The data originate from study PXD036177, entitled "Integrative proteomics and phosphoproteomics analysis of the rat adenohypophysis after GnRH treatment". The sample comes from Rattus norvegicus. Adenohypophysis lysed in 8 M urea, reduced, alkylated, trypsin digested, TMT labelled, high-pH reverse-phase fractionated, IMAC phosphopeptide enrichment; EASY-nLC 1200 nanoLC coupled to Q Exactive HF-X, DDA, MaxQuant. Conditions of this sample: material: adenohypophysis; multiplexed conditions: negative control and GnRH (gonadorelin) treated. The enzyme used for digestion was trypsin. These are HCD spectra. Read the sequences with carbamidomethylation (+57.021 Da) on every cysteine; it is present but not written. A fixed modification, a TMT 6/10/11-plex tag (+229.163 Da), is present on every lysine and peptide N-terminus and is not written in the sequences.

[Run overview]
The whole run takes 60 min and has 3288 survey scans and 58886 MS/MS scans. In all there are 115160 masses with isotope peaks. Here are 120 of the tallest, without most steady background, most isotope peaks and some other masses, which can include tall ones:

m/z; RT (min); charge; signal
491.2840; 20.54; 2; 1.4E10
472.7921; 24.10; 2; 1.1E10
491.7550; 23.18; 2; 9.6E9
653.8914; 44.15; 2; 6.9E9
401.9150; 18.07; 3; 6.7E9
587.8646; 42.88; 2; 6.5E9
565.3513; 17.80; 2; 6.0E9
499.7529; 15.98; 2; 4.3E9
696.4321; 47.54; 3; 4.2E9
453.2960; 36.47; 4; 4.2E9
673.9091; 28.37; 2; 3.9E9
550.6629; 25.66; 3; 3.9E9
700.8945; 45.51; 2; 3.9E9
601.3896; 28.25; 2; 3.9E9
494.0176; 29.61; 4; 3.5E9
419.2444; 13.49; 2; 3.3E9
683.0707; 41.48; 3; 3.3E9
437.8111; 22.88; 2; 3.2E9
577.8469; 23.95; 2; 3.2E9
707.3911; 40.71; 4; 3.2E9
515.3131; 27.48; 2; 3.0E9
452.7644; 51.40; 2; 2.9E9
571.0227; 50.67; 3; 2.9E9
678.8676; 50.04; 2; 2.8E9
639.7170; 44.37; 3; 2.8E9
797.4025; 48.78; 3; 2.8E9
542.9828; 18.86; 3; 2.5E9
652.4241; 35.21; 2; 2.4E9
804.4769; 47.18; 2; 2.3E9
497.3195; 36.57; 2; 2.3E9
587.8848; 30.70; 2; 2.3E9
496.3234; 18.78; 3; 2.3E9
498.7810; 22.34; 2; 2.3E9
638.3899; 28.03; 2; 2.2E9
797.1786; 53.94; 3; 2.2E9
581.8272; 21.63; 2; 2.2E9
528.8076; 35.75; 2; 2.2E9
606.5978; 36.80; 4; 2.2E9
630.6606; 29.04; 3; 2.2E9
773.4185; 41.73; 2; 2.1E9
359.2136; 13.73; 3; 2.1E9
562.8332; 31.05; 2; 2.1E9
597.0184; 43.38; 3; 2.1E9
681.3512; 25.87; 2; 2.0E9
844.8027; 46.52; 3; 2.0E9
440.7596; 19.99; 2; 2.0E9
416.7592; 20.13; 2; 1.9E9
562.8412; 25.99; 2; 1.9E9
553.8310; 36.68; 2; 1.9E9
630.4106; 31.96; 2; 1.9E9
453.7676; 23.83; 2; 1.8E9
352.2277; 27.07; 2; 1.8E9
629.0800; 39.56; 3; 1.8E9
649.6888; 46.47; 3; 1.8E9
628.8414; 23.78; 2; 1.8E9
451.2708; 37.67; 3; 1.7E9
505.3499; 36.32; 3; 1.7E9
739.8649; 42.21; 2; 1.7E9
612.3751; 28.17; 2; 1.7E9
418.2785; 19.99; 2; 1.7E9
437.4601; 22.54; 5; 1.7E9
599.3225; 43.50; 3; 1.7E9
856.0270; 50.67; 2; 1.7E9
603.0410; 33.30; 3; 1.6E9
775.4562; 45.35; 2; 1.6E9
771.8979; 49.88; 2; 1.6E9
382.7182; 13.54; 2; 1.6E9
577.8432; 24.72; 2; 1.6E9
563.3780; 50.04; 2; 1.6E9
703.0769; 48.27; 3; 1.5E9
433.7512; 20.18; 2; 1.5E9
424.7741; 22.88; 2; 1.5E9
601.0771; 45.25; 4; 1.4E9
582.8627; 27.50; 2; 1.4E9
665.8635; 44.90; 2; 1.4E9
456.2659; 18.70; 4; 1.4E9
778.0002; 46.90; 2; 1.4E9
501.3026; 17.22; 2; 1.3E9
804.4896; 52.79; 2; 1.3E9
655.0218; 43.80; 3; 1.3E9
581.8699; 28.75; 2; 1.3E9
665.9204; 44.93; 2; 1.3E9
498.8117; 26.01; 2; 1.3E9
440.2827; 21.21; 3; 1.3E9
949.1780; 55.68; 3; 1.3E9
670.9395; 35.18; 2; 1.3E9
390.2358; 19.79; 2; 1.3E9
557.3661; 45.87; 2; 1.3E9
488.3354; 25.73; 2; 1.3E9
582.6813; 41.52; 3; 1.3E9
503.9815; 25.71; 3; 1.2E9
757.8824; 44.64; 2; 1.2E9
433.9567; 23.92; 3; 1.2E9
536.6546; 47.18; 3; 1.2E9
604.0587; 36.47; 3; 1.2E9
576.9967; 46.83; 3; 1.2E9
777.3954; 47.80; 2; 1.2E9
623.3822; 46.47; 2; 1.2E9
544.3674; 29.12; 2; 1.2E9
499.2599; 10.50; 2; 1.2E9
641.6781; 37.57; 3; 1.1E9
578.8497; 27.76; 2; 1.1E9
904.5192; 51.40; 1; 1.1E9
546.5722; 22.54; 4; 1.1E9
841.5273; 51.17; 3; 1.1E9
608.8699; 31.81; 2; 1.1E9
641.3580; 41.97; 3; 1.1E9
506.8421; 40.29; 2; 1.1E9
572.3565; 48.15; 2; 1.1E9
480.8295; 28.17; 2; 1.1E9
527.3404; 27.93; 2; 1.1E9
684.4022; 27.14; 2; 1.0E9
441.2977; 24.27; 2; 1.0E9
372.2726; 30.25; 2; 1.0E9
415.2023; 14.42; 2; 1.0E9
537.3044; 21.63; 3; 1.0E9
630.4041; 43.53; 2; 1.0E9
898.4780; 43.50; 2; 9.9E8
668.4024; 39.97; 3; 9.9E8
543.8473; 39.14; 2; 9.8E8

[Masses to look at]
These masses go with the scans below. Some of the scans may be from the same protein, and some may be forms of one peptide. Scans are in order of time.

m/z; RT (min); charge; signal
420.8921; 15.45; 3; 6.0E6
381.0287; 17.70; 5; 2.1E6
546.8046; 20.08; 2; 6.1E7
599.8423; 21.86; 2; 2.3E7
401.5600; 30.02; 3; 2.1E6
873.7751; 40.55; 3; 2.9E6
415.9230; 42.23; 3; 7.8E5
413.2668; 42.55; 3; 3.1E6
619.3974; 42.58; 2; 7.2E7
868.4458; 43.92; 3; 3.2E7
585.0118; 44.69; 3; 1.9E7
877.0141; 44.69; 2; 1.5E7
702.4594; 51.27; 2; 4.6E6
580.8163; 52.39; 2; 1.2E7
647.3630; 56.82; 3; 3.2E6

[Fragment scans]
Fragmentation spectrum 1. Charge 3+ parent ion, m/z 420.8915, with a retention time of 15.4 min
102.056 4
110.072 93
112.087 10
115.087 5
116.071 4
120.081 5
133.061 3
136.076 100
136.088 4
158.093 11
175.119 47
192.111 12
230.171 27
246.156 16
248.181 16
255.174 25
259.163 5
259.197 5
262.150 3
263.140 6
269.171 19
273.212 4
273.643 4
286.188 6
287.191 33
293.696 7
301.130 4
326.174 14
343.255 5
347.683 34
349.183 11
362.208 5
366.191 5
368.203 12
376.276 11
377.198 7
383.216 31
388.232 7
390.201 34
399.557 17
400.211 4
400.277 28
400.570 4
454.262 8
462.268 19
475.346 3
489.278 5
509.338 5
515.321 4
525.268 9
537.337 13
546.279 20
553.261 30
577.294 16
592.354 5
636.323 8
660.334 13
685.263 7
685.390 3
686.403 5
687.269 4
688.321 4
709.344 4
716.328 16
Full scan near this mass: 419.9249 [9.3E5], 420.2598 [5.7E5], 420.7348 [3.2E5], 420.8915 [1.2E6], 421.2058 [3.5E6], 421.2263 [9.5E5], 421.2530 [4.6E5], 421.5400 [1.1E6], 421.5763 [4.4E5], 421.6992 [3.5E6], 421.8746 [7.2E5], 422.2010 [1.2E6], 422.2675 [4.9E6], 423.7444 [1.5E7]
Assignments: 175.119 = y1 | 262.150 = y2 | 349.183 = y3 | 462.268 = y4 | 577.294 = y5 | 343.255 = b1 | 400.277 = b2 | 537.337 = b3 | 269.171 = b3²⁺ | 158.093 = y1-NH3 | 660.334 = y6-CH4SO | 509.338 = a3 | 399.557 = parent-CH4SO³⁺ | 110.072 = imm H | 112.087 = imm R-NH3 | 230.171 = cleaved tag
Call: LGHM(ox)DLSSR (confidence 0.99)
From: Leucyl-cystinyl aminopeptidase (Lnpep, P97629)

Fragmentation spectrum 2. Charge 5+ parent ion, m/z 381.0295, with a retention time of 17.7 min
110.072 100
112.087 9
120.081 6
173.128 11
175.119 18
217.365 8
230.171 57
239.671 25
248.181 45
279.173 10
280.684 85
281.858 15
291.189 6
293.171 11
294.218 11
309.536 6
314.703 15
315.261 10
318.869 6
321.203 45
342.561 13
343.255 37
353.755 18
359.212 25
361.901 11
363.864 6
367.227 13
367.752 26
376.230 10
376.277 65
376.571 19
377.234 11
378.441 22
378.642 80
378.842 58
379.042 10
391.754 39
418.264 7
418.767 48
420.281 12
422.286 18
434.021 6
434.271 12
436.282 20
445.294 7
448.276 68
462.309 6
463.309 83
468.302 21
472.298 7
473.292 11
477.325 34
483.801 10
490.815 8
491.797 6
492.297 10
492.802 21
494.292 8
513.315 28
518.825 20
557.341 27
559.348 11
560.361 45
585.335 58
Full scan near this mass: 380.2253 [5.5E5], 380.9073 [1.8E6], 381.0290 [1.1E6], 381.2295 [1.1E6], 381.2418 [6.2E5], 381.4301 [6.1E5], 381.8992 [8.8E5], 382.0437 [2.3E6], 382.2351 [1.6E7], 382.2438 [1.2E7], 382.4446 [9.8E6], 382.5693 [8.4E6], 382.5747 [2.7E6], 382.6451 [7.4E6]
Assignments: 376.277 = y1 | 477.325 = y2 | 434.271 = y5²⁺ | 490.815 = y6²⁺ | 559.348 = y7²⁺ | 293.171 = y10⁵⁺ | 343.255 = b1 | 315.261 = a1 | 110.072 = imm H | 112.087 = imm R-NH3 | 230.171 = cleaved tag
Call: IPTNEHLRPHTK (confidence 0.99)
From: Transformation/transcription domain-associated protein (Trrap, A0ABK0M266)

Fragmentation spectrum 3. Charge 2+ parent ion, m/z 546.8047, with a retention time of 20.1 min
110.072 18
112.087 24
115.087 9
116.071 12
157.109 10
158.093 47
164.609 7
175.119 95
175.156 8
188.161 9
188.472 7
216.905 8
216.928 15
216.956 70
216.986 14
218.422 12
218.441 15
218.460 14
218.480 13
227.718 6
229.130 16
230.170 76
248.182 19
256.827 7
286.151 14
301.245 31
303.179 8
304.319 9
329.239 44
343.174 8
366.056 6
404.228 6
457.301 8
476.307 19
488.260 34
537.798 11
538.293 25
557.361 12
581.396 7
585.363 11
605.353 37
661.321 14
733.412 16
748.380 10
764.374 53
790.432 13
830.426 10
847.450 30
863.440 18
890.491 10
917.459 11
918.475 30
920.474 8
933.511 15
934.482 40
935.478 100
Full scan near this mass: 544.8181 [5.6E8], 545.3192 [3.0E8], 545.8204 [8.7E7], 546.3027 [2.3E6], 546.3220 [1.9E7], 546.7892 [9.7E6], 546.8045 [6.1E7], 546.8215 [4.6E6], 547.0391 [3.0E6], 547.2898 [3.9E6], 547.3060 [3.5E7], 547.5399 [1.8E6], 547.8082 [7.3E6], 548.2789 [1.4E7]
Assignments: 175.119 = y1 | 303.179 = y3 | 488.260 = y5 | 764.374 = y7 | 329.239 = b1 | 476.307 = b2 | 605.353 = b3 | 733.412 = b4 | 790.432 = b5 | 847.450 = b6 | 157.109 = y1-H2O | 158.093 = y1-NH3 | 229.130 = y2-NH3 | 286.151 = y3-NH3 | 343.174 = y4-NH3 | 830.426 = b6-NH3 | 301.245 = a1 | 537.798 = parent-H2O²⁺ | 538.293 = parent-NH3²⁺ | 112.087 = imm R-NH3 | 230.170 = cleaved tag
Call: VFEQGGAR (confidence 0.99)
From: Iron-sulfur cluster assembly 2 homolog, mitochondrial (Isca2, A6JDY3)

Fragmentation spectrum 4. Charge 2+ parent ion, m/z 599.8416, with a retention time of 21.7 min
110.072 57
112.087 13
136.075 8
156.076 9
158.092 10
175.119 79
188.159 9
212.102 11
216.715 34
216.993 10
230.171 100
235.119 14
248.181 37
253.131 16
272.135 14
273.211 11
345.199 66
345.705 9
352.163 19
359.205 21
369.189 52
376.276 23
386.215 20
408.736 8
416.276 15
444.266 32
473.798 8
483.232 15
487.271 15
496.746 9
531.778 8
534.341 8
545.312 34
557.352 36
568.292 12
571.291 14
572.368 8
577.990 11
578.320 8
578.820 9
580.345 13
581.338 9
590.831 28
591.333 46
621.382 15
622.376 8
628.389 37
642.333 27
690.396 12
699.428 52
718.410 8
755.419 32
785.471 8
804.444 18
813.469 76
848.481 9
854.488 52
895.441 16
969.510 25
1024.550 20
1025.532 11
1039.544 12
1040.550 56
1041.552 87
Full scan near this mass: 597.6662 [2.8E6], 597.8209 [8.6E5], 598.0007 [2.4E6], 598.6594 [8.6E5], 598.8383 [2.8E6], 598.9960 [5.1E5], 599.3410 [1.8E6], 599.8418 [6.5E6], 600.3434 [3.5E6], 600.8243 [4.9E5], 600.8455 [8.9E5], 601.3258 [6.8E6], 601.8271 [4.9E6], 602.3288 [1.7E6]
Assignments: 175.119 = y1 | 386.215 = y3 | 571.291 = y5 | 642.333 = y6 | 755.419 = y7 | 854.488 = y8 | 345.199 = b1 | 444.266 = b2 | 557.352 = b3 | 628.389 = b4 | 699.428 = b5 | 813.469 = b6 | 158.092 = y1-NH3 | 272.135 = y2-NH3 | 369.189 = y3-NH3 | 483.232 = y4-NH3 | 416.276 = a2 | 785.471 = a6 | 590.831 = parent-H2O²⁺ | 591.333 = parent-NH3²⁺ | 212.102 = int. NP | 112.087 = imm R-NH3 | 230.171 = cleaved tag
Call: DVLAANPNR (confidence 0.99)
From: Transformation/transcription domain-associated protein (Trrap, A0ABK0M266)

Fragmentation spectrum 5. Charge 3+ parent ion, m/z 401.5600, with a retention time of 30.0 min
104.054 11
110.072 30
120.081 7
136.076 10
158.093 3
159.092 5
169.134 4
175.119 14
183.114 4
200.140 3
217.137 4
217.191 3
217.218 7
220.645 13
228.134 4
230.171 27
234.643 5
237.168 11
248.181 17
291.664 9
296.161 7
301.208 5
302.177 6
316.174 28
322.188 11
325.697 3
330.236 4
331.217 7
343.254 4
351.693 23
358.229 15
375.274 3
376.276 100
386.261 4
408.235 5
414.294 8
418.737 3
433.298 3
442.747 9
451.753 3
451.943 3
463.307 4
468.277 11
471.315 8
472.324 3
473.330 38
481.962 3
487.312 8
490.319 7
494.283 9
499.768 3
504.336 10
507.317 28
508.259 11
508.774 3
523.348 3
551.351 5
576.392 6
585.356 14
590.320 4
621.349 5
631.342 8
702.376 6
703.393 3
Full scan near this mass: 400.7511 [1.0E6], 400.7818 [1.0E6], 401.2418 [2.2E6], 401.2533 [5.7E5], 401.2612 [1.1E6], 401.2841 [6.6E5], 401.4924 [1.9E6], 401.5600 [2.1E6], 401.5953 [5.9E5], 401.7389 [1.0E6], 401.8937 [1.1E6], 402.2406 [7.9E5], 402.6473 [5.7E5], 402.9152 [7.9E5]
Assignments: 175.119 = y1 | 322.188 = y2 | 508.259 = y3 | 621.349 = y4 | 331.217 = b1 | 468.277 = b2 | 234.643 = b2²⁺ | 291.664 = b3²⁺ | 158.093 = y1-NH3 | 110.072 = imm H | 120.081 = imm F | 159.092 = imm W | 230.171 = cleaved tag
Call: THNLWFR (confidence 0.99)
From: Transformation/transcription domain-associated protein (Trrap, A0ABK0M266)

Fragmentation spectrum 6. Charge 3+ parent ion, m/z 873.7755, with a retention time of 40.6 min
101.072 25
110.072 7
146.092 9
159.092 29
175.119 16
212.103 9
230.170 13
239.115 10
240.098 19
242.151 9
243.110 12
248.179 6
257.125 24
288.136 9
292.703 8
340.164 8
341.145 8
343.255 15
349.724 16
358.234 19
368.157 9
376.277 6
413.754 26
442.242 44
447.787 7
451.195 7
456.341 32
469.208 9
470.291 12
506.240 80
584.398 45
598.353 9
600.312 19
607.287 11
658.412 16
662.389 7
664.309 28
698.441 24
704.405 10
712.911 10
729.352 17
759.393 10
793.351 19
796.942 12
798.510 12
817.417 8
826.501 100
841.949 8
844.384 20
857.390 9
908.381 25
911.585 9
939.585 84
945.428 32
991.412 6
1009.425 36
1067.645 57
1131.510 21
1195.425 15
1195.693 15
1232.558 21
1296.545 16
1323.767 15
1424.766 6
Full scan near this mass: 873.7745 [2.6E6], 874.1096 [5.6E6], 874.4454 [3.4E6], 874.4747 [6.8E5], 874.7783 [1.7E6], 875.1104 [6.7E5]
Assignments: 175.119 = y1 | 506.240 = y4 | 607.287 = y5 | 664.309 = y6 | 793.351 = y7 | 908.381 = y8 | 1009.425 = y9 | 1296.545 = y11 | 343.255 = b1 | 456.341 = b2 | 584.398 = b3 | 698.441 = b4 | 826.501 = b5 | 939.585 = b6 | 1067.645 = b7 | 1195.693 = b8 | 1323.767 = b9 | 442.242 = y4-CH4SO | 600.312 = y6-CH4SO | 729.352 = y7-CH4SO | 844.384 = y8-CH4SO | 945.428 = y9-CH4SO | 991.412 = y9-H2O | 1131.510 = y10-CH4SO | 1232.558 = y11-CH4SO | 798.510 = a5 | 911.585 = a6 | 242.151 = int. LQ | 243.110 = int. QN | 257.125 = int. QQ | 288.136 = int. TW | 101.072 = imm Q | 159.092 = imm W | 230.170 = cleaved tag
Call: LLQNQIQQQTWTDEGTPSM(ox)R (confidence 0.99)
From: Leucyl-cystinyl aminopeptidase (Lnpep, P97629)

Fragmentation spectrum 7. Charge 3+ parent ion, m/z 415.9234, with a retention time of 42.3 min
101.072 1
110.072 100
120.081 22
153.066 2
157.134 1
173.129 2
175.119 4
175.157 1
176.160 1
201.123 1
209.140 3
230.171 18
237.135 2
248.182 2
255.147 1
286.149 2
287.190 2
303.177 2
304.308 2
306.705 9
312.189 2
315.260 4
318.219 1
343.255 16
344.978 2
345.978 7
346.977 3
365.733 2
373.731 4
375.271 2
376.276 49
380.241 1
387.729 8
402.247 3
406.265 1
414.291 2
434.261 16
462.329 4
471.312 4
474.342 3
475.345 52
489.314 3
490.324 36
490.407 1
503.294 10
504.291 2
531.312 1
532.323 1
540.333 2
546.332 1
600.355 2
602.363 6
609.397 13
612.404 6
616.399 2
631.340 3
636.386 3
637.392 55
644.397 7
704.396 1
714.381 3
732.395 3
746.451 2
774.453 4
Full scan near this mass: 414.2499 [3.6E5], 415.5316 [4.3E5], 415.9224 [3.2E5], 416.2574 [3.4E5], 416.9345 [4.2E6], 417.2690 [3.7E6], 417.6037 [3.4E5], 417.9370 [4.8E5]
Assignments: 175.119 = y1 | 303.177 = y2 | 402.247 = y3 | 503.294 = y4 | 602.363 = y5 | 287.190 = b1 | 434.261 = b2 | 531.312 = b3 | 644.397 = b4 | 286.149 = y2-NH3 | 406.265 = a2 | 616.399 = a4 | 101.072 = imm Q | 120.081 = imm F | 230.171 = cleaved tag
Call: GFPLVTVQR (confidence 0.90)
From: Leucyl-cystinyl aminopeptidase (Lnpep, P97629)

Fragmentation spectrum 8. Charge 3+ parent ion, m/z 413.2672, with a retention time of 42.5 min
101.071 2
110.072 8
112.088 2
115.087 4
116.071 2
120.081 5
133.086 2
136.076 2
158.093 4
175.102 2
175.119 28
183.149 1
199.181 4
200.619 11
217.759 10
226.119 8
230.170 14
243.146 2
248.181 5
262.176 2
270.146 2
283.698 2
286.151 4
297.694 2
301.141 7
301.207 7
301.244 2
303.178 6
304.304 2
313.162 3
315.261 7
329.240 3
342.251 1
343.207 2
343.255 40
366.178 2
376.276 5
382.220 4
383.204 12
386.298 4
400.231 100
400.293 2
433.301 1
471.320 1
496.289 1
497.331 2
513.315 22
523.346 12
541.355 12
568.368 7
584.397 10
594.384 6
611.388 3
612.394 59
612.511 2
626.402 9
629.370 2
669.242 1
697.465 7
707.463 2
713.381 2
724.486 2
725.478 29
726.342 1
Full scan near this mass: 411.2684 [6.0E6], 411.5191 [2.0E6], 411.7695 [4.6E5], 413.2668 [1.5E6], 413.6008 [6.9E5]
Assignments: 175.119 = y1 | 303.178 = y2 | 400.231 = y3 | 200.619 = y3²⁺ | 513.315 = y4 | 626.402 = y5 | 343.255 = b1 | 541.355 = b3 | 612.394 = b4 | 725.478 = b5 | 158.093 = y1-NH3 | 286.151 = y2-NH3 | 382.220 = y3-H2O | 383.204 = y3-NH3 | 496.289 = y4-NH3 | 523.346 = b3-H2O | 594.384 = b4-H2O | 707.463 = b5-H2O | 315.261 = a1 | 584.397 = a4 | 226.119 = int. PQ | 270.146 = int. PTA | 101.071 = imm Q | 112.088 = imm R-NH3 | 230.170 = cleaved tag
Call: LPTAIIPQR (confidence 0.99)
From: Leucyl-cystinyl aminopeptidase (Lnpep, P97629)

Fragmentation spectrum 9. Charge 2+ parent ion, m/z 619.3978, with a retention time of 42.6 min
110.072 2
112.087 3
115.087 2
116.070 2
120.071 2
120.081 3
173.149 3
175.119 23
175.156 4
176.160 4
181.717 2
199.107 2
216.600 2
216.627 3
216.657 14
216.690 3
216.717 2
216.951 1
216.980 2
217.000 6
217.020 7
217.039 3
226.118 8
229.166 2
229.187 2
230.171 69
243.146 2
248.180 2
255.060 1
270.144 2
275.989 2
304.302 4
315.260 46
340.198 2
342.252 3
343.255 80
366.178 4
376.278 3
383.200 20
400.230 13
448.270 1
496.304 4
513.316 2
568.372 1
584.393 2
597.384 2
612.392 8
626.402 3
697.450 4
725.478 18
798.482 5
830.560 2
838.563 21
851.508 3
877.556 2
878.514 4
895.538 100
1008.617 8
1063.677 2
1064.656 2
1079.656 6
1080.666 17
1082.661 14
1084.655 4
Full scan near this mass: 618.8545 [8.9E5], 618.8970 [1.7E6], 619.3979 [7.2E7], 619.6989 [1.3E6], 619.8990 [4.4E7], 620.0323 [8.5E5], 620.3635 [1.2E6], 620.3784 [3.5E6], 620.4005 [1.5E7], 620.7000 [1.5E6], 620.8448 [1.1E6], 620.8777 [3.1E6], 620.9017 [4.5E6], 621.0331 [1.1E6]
Same neutral mass as scan 8, at another charge and at about the same time. Recurring here: scan 8's b1, b4, b5, y1, y3, y4 and y5.
Assignments: 175.119 = y1 | 400.230 = y3 | 513.316 = y4 | 626.402 = y5 | 798.482 = y7 | 895.538 = y8 | 448.270 = y8²⁺ | 343.255 = b1 | 612.392 = b4 | 725.478 = b5 | 838.563 = b6 | 1063.677 = b8 | 383.200 = y3-NH3 | 878.514 = y8-NH3 | 315.260 = a1 | 199.107 = int. PT | 226.118 = int. PQ | 270.144 = int. PTA | 112.087 = imm R-NH3 | 230.171 = cleaved tag
Call: LPTAIIPQR (confidence 0.99)
From: Leucyl-cystinyl aminopeptidase (Lnpep, P97629)

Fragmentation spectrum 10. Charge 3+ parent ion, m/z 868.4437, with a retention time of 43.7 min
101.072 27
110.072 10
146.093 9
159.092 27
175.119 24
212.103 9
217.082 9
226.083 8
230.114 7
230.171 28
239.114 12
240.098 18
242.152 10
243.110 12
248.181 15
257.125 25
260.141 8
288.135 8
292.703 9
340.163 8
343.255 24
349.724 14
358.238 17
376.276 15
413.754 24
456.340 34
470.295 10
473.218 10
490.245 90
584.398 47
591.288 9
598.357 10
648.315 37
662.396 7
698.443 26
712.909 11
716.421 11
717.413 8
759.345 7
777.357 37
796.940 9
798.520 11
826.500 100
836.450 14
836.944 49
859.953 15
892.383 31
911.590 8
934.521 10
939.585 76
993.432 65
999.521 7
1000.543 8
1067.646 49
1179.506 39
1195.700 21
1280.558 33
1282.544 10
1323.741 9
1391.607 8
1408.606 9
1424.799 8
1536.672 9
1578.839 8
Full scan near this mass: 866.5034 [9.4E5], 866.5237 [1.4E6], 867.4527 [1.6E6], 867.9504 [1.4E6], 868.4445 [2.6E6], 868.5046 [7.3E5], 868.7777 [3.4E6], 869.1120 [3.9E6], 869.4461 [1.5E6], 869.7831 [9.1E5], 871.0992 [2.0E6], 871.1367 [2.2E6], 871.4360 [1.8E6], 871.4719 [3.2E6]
Relative to scan 6, the neutral mass is about 16.00 Da lighter. Recurring here: scan 6's b2, b3, b4, b5, b6, b7, b8 and y1. Moved by the same mass: that scan's y4 to 490.245, y5 to 591.288, y6 to 648.315, y7 to 777.357, y8 to 892.383.
Assignments: 175.119 = y1 | 490.245 = y4 | 591.288 = y5 | 648.315 = y6 | 777.357 = y7 | 892.383 = y8 | 993.432 = y9 | 1179.506 = y10 | 1280.558 = y11 | 1408.606 = y12 | 1536.672 = y13 | 343.255 = b1 | 456.340 = b2 | 584.398 = b3 | 698.443 = b4 | 826.500 = b5 | 939.585 = b6 | 1067.646 = b7 | 1195.700 = b8 | 1424.799 = b10 | 473.218 = y4-NH3 | 759.345 = y7-H2O | 911.590 = a6 | 212.103 = int. QT-H2O | 217.082 = int. TD | 230.114 = int. QT | 242.152 = int. LQ | 243.110 = int. QN | 257.125 = int. QQ | 260.141 = int. TW-CO | 288.135 = int. TW | 101.072 = imm Q | 159.092 = imm W | 230.171 = cleaved tag
Call: LLQNQIQQQTWTDEGTPSMR (confidence 0.99)
From: Leucyl-cystinyl aminopeptidase (Lnpep, P97629)

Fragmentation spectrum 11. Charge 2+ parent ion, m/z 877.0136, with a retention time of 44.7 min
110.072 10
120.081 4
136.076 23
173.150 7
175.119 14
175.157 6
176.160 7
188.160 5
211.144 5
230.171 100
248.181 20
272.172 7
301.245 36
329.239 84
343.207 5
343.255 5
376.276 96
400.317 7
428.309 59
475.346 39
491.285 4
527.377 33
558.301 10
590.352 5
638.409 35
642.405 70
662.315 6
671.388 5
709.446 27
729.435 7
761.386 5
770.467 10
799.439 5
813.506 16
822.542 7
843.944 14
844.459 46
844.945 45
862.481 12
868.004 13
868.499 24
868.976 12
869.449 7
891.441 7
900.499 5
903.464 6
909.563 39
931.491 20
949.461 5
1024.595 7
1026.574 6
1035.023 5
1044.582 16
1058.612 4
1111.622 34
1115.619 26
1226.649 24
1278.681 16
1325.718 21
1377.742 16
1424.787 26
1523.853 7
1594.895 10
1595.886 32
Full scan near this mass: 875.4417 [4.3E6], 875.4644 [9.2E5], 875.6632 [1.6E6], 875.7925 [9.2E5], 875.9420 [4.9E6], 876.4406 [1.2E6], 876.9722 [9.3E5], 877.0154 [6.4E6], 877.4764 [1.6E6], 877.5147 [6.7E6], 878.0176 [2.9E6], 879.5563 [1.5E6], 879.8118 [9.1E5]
Assignments: 376.276 = y1 | 475.346 = y2 | 638.409 = y3 | 709.446 = y4 | 909.563 = y6 | 1024.595 = y7 | 1111.622 = y8 | 1226.649 = y9 | 1325.718 = y10 | 1424.787 = y11 | 329.239 = b1 | 428.309 = b2 | 527.377 = b3 | 642.405 = b4 | 729.435 = b5 | 844.459 = b6 | 931.491 = b7 | 1044.582 = b8 | 1115.619 = b9 | 1278.681 = b10 | 1377.742 = b11 | 1026.574 = b8-H2O | 301.245 = a1 | 400.317 = a2 | 868.004 = parent-H2O²⁺ | 868.499 = parent-NH3²⁺ | 136.076 = imm Y | 230.171 = cleaved tag
Call: VVVDSDSLAYVK (confidence 0.99)
From: Iron-sulfur cluster assembly 2 homolog, mitochondrial (Isca2, A6JDY3)

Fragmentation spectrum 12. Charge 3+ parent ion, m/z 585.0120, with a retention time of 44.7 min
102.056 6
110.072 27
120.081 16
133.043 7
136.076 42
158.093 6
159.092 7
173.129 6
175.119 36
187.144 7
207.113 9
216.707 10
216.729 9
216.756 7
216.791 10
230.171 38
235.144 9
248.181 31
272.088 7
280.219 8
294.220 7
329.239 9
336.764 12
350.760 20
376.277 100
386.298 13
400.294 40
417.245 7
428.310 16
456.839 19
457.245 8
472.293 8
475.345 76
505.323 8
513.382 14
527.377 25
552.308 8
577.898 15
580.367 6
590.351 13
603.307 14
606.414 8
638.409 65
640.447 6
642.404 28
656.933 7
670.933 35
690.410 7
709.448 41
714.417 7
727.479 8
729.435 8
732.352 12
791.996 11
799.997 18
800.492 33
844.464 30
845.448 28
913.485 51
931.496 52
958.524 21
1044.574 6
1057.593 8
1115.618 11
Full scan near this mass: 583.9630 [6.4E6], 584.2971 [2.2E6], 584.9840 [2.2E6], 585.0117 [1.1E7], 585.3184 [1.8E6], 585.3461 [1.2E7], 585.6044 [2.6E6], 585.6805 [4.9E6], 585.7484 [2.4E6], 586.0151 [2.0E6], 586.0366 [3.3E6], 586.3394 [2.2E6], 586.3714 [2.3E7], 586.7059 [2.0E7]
The same neutral mass as scan 11, at another charge and at about the same time. Recurring here: that scan's b6, b7, b8, b9, y1, y2, y3 and y4.
Assignments: 376.277 = y1 | 475.345 = y2 | 638.409 = y3 | 709.448 = y4 | 329.239 = b1 | 428.310 = b2 | 527.377 = b3 | 642.404 = b4 | 729.435 = b5 | 844.464 = b6 | 931.496 = b7 | 1044.574 = b8 | 1115.618 = b9 | 913.485 = b7-H2O | 136.076 = imm Y | 230.171 = cleaved tag
Call: VVVDSDSLAYVK (confidence 0.99)
From: Iron-sulfur cluster assembly 2 homolog, mitochondrial (Isca2, A6JDY3)

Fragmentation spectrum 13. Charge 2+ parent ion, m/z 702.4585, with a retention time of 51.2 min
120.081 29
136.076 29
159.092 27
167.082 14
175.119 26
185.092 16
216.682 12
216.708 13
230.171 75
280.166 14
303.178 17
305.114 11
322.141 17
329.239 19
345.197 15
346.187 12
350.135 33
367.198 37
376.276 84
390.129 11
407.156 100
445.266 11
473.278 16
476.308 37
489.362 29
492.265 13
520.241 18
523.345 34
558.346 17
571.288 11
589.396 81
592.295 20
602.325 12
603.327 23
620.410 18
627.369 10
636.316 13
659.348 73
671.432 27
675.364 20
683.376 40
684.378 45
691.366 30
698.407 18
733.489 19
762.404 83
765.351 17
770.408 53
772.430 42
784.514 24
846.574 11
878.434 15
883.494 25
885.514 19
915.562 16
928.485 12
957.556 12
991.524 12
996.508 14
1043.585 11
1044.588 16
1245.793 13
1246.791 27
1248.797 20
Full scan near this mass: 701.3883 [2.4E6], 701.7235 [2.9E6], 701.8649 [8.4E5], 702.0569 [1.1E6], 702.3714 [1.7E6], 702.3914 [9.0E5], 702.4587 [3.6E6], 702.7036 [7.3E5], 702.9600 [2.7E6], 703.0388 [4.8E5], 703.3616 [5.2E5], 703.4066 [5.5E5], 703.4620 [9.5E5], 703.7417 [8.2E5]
Assignments: 376.276 = y1 | 489.362 = y2 | 620.410 = y3 | 733.489 = y4 | 846.574 = y5 | 445.266 = b3 | 558.346 = b4 | 671.432 = b5 | 784.514 = b6 | 915.562 = b7 | 230.171 = cleaved tag
Call: GASLLLMLK (confidence 0.99)
From: Leucyl-cystinyl aminopeptidase (Lnpep, P97629)

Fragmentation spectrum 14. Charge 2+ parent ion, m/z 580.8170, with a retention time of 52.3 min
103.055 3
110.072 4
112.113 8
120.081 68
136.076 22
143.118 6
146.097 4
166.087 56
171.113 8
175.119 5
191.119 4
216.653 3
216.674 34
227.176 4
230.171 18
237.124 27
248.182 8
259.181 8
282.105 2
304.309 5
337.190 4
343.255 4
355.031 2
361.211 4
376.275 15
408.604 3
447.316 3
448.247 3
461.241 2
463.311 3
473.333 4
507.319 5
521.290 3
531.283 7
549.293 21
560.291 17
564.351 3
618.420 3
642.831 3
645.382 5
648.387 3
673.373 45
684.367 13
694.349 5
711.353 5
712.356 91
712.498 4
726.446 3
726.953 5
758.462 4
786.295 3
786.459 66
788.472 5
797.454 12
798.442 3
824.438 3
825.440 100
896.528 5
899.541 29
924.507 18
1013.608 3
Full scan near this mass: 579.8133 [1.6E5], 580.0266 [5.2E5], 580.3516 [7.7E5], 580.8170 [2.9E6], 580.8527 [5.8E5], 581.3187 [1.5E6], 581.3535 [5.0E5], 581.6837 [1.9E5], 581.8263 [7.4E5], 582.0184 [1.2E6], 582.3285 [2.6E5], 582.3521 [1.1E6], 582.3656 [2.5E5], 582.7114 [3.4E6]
Assignments: 166.087 = y1 | 237.124 = y2 | 361.211 = b1 | 448.247 = b2 | 549.293 = b3 | 712.356 = b4 | 825.440 = b5 | 924.507 = b6 | 531.283 = b3-H2O | 694.349 = b4-H2O | 143.118 = int. VA-CO | 171.113 = int. VA | 120.081 = imm F | 136.076 = imm Y | 230.171 = cleaved tag
Call: MSTYLVAF (confidence 0.99)
From: Leucyl-cystinyl aminopeptidase (Lnpep, P97629) (or a close relative)

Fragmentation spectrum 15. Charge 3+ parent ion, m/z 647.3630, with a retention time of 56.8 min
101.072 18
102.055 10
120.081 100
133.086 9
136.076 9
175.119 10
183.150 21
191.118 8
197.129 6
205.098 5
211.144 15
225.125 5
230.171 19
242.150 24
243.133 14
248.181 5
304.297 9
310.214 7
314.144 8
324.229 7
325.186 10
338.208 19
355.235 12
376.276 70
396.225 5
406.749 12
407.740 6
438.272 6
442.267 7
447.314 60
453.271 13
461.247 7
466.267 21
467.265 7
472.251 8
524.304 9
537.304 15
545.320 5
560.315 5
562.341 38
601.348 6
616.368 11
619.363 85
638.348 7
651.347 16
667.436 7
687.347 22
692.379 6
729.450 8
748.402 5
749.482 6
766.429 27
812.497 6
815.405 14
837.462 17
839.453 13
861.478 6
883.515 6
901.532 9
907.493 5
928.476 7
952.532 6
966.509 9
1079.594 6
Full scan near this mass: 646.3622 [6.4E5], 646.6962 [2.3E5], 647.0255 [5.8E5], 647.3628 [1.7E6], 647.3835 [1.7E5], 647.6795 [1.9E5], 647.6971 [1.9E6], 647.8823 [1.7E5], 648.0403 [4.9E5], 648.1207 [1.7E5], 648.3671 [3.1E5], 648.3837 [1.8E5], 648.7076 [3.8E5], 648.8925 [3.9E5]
Assignments: no ion series assigned
Call: unassigned

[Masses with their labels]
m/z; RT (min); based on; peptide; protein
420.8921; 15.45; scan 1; LGHM(ox)DLSSR; Lnpep
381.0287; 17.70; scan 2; IPTNEHLRPHTK; Trrap
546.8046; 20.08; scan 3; VFEQGGAR; Isca2
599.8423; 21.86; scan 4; DVLAANPNR; Trrap
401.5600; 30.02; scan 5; THNLWFR; Trrap
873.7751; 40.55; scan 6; LLQNQIQQQTWTDEGTPSM(ox)R; Lnpep
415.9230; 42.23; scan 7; GFPLVTVQR; Lnpep
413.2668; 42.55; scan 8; LPTAIIPQR; Lnpep
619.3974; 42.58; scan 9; LPTAIIPQR; Lnpep
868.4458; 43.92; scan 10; LLQNQIQQQTWTDEGTPSMR; Lnpep
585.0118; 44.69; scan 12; VVVDSDSLAYVK; Isca2
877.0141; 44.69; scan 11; VVVDSDSLAYVK; Isca2
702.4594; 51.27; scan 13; GASLLLMLK; Lnpep
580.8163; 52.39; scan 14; MSTYLVAF; Lnpep (or a close relative)
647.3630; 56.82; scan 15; unlabelled; -

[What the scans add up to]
- Scans 1, 6, 7, 8, 9, 10, 13 and 14: 6 peptides of Leucyl-cystinyl aminopeptidase (Lnpep, P97629). These scans cover residues 168-176, 354-361, 552-560, 615-623, 782-790 and 798-817 of its 1025 residues. 1 of the peptides could also come from a close relative.
- Scans 2, 4 and 5: 3 peptides of Transformation/transcription domain-associated protein (Trrap, A0ABK0M266). These scans cover residues 100-111, 1610-1618 and 2706-2712 of its 3899 residues.
- Scans 3, 11 and 12: 2 peptides of Iron-sulfur cluster assembly 2 homolog, mitochondrial (Isca2, A6JDY3). These scans cover residues 98-117 of its 154 residues.